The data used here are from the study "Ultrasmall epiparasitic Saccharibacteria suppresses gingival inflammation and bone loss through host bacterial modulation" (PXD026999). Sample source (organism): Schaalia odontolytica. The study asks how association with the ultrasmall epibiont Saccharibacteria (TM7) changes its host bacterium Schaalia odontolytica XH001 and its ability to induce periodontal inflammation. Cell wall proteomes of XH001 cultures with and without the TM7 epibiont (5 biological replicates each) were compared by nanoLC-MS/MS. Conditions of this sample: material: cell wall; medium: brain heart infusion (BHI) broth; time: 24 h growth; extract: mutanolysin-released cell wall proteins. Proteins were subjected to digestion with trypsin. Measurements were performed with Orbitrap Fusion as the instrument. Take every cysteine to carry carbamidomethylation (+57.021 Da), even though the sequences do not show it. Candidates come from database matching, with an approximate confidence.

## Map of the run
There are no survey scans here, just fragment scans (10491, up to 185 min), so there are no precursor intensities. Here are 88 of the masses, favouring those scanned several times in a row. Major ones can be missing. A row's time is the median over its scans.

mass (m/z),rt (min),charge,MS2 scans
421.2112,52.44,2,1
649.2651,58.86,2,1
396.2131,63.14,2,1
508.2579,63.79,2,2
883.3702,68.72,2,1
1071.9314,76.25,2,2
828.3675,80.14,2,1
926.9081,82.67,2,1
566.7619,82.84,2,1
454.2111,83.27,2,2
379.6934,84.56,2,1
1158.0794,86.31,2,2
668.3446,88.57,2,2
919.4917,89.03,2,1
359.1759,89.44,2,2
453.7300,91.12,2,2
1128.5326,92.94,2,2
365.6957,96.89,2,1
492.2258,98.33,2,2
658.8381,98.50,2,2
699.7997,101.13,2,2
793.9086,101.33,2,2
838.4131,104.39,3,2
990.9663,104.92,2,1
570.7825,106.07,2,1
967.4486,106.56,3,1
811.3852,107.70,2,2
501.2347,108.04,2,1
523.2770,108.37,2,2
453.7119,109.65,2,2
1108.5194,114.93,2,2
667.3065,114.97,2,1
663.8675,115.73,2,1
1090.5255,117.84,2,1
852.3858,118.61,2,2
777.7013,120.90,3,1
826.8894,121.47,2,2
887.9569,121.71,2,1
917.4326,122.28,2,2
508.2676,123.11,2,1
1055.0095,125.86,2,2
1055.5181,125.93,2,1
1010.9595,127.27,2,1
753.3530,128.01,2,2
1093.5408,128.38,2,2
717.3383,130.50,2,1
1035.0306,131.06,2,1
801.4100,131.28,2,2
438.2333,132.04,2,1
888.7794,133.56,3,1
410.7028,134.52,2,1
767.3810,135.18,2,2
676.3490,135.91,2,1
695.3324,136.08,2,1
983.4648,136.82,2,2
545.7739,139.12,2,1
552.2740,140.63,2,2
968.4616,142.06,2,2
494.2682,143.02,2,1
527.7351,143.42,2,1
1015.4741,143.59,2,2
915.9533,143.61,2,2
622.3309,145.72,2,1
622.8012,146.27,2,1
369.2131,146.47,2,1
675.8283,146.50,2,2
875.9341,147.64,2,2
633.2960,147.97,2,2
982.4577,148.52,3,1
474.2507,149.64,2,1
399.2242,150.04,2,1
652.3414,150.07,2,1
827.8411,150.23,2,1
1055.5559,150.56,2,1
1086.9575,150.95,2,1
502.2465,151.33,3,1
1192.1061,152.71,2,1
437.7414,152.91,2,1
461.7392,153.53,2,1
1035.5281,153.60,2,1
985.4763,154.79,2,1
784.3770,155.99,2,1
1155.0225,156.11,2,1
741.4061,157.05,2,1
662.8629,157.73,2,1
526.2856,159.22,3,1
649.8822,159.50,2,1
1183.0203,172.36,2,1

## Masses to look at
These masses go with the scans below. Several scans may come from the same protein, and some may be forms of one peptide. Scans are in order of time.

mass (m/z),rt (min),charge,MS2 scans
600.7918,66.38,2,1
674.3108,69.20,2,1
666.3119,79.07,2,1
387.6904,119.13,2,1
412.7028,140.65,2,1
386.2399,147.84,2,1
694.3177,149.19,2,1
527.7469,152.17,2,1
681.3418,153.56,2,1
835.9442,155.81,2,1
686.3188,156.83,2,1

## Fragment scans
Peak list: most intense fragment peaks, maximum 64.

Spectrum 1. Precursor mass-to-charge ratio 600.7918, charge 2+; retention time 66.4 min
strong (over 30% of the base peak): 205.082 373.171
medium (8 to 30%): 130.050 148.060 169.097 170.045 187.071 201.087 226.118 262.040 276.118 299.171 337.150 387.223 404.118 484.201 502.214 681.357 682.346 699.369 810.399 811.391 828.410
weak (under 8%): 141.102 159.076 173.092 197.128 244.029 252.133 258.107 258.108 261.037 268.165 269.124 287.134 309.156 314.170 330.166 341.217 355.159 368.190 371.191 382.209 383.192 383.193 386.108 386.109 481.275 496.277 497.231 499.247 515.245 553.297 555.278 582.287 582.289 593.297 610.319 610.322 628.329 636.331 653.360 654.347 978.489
Interpreted peaks: 373.171 y4, 205.082 y2, 148.060 y1, 502.214 y5, 828.410 b8, 169.097 internal-PA, 276.118 y3, 201.087 b2, 187.071 y2-H2O, 681.357 b7-H2O, 699.369 b7, 682.346 b7-NH3, 484.201 y5-H2O, 810.399 b8-H2O, 130.050 y1-H2O, 299.171 internal-IGQ, 226.118 internal-PAG, 141.102 internal-PA-CO, 314.170 b3, 173.092 a2, 499.247 b5, 258.108 y3-H2O, 371.191 b4, 269.124 internal-GQT-H2O, 978.489 b10-H2O, 287.134 internal-GQT, 355.159 y4-H2O, 582.289 b6-H2O, 330.166 internal-TVE
Interpretation: AEIGQTVEPAGE 99%

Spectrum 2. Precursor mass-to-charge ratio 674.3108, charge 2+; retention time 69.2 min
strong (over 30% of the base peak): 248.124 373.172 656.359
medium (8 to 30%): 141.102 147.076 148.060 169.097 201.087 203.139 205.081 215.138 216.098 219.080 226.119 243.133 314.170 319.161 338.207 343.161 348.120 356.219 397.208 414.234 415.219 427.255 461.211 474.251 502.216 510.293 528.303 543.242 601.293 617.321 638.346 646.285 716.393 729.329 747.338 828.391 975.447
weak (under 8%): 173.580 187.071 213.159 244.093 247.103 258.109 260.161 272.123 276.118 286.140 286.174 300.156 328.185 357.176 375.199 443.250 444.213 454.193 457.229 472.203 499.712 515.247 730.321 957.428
Against scan 1, this peptide measures about 147.04 Da heavier. Recurring here: that scan's y1, y2, y3, y4 and y5. Moved by the same mass: scan 1's b2 to 348.120 (b3 here), b3 to 461.211 (b4 here), b5 to 646.285 (b6 here), b8 to 975.447 (b9 here).
Interpreted peaks: 373.172 y4, 601.293 y6, 828.391 b8-H2O, 205.081 y2, 226.119 internal-PAG, 348.120 b3, 219.080 b2, 975.447 b9, 646.285 b6, 747.338 b7, 729.329 b7-H2O, 461.211 b4, 502.216 y5, 397.208 b4-CH4SO, 314.170 internal-AEI, 148.060 y1, 276.118 y3, 187.071 y2-H2O, 957.428 b9-H2O, 730.321 b7-NH3, 300.156 internal-EIG, 258.109 y3-H2O
Interpretation: M(ox)AEIGQTVEPAGE 99%

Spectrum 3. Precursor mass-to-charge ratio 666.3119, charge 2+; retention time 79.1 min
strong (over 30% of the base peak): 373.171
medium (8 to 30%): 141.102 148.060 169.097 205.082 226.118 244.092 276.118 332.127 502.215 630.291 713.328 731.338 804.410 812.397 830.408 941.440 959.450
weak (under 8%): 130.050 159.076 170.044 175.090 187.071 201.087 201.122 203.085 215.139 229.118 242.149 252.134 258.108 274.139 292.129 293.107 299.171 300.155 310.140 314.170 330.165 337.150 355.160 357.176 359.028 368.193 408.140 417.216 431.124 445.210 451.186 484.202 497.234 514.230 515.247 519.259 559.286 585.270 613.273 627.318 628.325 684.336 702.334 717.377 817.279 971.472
Against scan 2, the neutral mass is about 16.00 Da lighter. Shared peaks include scan 2's y1, y2, y3, y4 and y5. Shifted by that mass: that scan's b2 to 203.085, b3 to 332.127, b4 to 445.210, b6 to 630.291, b7 to 731.338.
Interpreted peaks: 373.171 y4, 332.127 b3, 169.097 internal-PA, 205.082 y2, 502.215 y5, 959.450 b9, 148.060 y1, 276.118 y3, 812.397 b8-H2O, 941.440 b9-H2O, 630.291 b6, 713.328 b7-H2O, 731.338 b7, 830.408 b8, 141.102 internal-PA-CO, 226.118 internal-PAG, 203.085 b2, 187.071 y2-H2O, 484.202 y5-H2O, 445.210 b4, 702.334 y7, 201.087 internal-AE, 355.160 y4-H2O, 130.050 y1-H2O, 300.155 internal-EIG, 229.118 internal-VE, 258.108 y3-H2O, 417.216 a4, 299.171 internal-IGQ, 175.090 a2, 201.122 internal-TV, 314.170 internal-AEI, 330.165 internal-TVE
Interpretation: MAEIGQTVEPAGE 99%

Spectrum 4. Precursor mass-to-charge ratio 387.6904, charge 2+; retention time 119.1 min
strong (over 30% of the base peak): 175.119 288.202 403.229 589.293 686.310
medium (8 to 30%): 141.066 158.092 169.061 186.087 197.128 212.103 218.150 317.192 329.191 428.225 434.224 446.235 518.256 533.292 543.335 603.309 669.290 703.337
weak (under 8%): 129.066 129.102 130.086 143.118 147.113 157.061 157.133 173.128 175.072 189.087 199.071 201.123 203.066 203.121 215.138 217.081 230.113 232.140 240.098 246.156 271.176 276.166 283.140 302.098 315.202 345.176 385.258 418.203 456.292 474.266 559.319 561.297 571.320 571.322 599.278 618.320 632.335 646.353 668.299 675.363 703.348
Interpreted peaks: 288.202 y2, 589.293 y5, 686.310 y6-NH3, 403.229 y3, 175.119 y1, 518.256 y4, 186.087 b2, 169.061 b2-NH3, 158.092 a2, 703.337 y6, 271.176 y2-NH3, 302.098 internal-ADD, 240.098 b3-NH3
Interpretation: ANADDLR 99%

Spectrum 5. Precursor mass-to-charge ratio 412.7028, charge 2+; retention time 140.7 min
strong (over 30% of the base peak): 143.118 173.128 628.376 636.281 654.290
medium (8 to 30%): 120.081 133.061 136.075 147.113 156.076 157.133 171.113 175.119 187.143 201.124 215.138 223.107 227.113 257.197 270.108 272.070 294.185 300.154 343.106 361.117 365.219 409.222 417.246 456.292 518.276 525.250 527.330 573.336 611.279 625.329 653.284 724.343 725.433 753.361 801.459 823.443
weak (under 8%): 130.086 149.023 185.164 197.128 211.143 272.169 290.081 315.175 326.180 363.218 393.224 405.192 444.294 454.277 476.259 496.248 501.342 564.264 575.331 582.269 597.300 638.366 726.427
Interpreted peaks: 654.290 y5, 143.118 a2, 636.281 y5-H2O, 525.250 y4, 120.081 imm(F), 343.106 internal-ECA-H2O, 361.117 internal-ECA, 171.113 b2, 753.361 y6, 147.113 y1, 365.219 y3, 294.185 y2, 300.154 b3, 130.086 y1-NH3
Interpretation: AVECAFK 99%

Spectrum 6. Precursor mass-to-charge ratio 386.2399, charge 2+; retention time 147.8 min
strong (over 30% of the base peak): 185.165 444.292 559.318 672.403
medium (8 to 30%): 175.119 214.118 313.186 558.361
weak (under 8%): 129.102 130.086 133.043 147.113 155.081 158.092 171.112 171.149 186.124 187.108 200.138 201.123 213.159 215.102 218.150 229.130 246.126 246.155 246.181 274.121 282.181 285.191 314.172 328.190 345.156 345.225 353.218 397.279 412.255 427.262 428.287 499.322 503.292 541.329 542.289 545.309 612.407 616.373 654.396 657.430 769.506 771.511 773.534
Interpreted peaks: 559.318 y5, 672.403 y6, 185.165 a2, 444.292 y4, 175.119 y1, 328.190 b3, 345.225 y3, 213.159 b2, 229.130 y2-NH3, 215.102 internal-DV, 542.289 y5-NH3, 314.172 internal-DVV, 246.155 y2, 187.108 internal-DV-CO, 158.092 y1-NH3, 171.112 internal-VA, 654.396 y6-H2O
Interpretation: VLDVVAR 99%

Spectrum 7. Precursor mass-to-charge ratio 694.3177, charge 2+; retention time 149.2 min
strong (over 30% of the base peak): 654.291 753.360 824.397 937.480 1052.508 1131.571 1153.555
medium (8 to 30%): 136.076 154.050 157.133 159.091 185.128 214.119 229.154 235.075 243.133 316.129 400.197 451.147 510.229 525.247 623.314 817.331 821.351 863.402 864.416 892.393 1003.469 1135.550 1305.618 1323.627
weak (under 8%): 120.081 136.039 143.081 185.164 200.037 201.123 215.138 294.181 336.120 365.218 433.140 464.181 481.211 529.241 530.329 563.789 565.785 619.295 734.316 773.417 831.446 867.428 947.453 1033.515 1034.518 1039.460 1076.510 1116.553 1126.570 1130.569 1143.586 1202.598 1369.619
Relative to scan 5, the neutral mass is about 563.23 Da heavier. Shared peaks include that scan's y2, y3, y4, y5 and y6.
Interpreted peaks: 1153.555 y10, 824.397 y7, 937.480 y8, 753.360 y6, 1052.508 y9, 654.291 y5, 235.075 b2, 525.247 y4, 185.128 internal-LA, 157.133 internal-LA-CO, 1135.550 y10-H2O, 451.147 b4, 433.140 b4-H2O, 365.218 y3, 294.181 y2, 336.120 b3, 120.081 imm(F)
Interpretation: SM(ox)TDLAVECAFK 99%

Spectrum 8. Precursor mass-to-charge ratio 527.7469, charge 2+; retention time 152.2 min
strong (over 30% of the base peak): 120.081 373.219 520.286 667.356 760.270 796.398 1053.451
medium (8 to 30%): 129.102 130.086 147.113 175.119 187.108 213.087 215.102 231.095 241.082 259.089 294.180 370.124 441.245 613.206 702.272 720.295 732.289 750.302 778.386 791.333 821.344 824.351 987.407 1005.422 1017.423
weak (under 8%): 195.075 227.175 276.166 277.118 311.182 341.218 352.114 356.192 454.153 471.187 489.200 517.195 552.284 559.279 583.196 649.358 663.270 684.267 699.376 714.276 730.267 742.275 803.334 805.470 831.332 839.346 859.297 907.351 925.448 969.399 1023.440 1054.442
Interpreted peaks: 373.219 y3, 520.286 y4, 796.398 y6, 667.356 y5, 120.081 imm(F), 370.124 b3-H2O, 241.082 b2-H2O, 778.386 y6-H2O, 175.119 y1, 231.095 a2, 259.089 b2, 356.192 y3-NH3, 277.118 internal-EF, 517.195 b4-H2O, 276.166 y2, 925.448 y7
Interpretation: EEEFFPTR 99%

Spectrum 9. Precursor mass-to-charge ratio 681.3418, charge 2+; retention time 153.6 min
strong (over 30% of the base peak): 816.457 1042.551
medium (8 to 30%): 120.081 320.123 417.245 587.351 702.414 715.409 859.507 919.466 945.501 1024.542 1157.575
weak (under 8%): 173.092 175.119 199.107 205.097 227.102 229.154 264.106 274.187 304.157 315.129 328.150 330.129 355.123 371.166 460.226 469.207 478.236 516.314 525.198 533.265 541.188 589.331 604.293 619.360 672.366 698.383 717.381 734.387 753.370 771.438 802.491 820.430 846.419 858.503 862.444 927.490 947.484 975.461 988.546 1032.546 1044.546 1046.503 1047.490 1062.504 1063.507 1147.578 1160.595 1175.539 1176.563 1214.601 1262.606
Interpreted peaks: 1042.551 y9, 816.457 y7, 945.501 y8, 1024.542 y9-H2O, 715.409 y6, 587.351 y5, 120.081 imm(F), 1157.575 y10, 320.123 b3, 417.245 y3, 1214.601 y11, 516.314 y4, 227.102 internal-PE, 175.119 y1, 205.097 b2, 199.107 internal-PE-CO, 328.150 internal-PET, 927.490 y8-H2O, 698.383 y6-NH3
Interpretation: FGDPETQAVLER 99%

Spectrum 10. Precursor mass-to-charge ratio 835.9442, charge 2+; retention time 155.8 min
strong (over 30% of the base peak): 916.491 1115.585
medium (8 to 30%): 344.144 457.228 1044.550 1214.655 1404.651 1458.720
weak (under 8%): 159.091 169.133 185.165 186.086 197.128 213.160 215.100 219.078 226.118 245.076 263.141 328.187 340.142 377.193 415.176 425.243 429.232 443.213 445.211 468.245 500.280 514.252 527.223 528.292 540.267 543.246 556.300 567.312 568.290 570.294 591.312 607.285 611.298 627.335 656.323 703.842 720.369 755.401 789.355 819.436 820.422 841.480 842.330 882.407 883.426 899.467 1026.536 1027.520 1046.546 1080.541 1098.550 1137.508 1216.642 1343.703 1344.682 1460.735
Interpreted peaks: 916.491 y8, 1115.585 y10, 1044.550 y9, 1458.720 y13, 457.228 b4, 1214.655 y11, 344.144 internal-VDE, 607.285 y5, 1027.520 y9-NH3, 443.213 internal-VDEV, 245.076 internal-DE, 328.187 b3, 185.165 a2, 556.300 b5, 627.335 b6, 720.369 y6, 213.160 b2, 1343.703 y12, 226.118 internal-QP, 1098.550 y10-NH3, 429.232 a4, 819.436 y7, 377.193 y3, 899.467 y8-NH3, 1026.536 y9-H2O, 197.128 internal-PV, 169.133 internal-PV-CO
Interpretation: IVDEVAQPVITEMAR 99%

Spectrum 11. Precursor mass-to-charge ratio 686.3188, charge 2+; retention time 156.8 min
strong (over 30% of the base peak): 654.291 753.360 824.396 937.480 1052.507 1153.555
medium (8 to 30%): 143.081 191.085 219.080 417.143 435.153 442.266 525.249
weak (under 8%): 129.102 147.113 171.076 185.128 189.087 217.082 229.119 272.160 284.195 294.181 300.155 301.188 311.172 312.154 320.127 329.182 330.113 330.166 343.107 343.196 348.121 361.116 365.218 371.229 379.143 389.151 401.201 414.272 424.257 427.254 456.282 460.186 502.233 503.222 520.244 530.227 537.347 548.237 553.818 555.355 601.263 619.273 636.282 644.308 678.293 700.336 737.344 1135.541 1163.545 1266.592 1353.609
Against scan 7, this peptide measures about 16.00 Da lighter. The peaks in common include scan 7's y3, y4, y5, y6, y7, y8, y9 and y10. Moved by the same mass: scan 7's b2 to 219.080, b3 to 320.127, b4 to 435.153.
Interpreted peaks: 824.396 y7, 1153.555 y10, 753.360 y6, 937.480 y8, 1052.507 y9, 654.291 y5, 191.085 a2, 525.249 y4, 219.080 b2, 435.153 b4, 417.143 b4-H2O, 294.181 y2, 217.082 internal-TD, 1135.541 y10-H2O, 365.218 y3, 530.227 b5-H2O, 330.166 internal-TDL, 636.282 y5-H2O, 320.127 b3, 601.263 b6-H2O, 401.201 internal-TDLA, 548.237 b5, 520.244 a5, 300.155 internal-DLA, 147.113 y1, 460.186 internal-AVEC, 619.273 b6, 1266.592 y11-H2O, 361.116 internal-ECA, 348.121 internal-MTD, 343.107 internal-ECA-H2O, 284.195 internal-LAV, 129.102 y1-H2O, 700.336 b7-H2O, 229.119 internal-DL, 185.128 internal-LA, 189.087 internal-TD-CO, 379.143 internal-CAF, 389.151 internal-VEC, 312.154 internal-TDL-H2O, 330.113 internal-MTD-H2O
Interpretation: SMTDLAVECAFK 99%

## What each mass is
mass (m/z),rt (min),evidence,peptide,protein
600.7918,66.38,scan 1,AEIGQTVEPAGE,pfp
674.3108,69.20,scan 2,M(ox)AEIGQTVEPAGE,pfp
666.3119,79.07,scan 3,MAEIGQTVEPAGE,pfp
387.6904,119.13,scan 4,ANADDLR,pfp
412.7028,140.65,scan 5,AVECAFK,pfp
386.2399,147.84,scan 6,VLDVVAR,purD
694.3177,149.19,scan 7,SM(ox)TDLAVECAFK,pfp
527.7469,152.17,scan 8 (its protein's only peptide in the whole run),EEEFFPTR,LicD family protein (A0A2I1I113) (rests on one peptide)
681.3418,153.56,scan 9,FGDPETQAVLER,purD
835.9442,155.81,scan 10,IVDEVAQPVITEMAR,purD
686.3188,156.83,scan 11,SMTDLAVECAFK,pfp

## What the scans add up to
- Scans 1, 2, 3, 4, 5, 7 and 11: 5 peptides of Pyrophosphate--fructose 6-phosphate 1-phosphotransferase (pfp, A0A0V8RT15). These scans cover residues 331-337, 341-352 and 393-405 of its 405 residues.
- Scans 6, 9 and 10: 3 peptides of Phosphoribosylamine--glycine ligase (purD, A0A2I1HYC0). These scans cover residues 243-257, 286-297 and 397-403 of its 444 residues.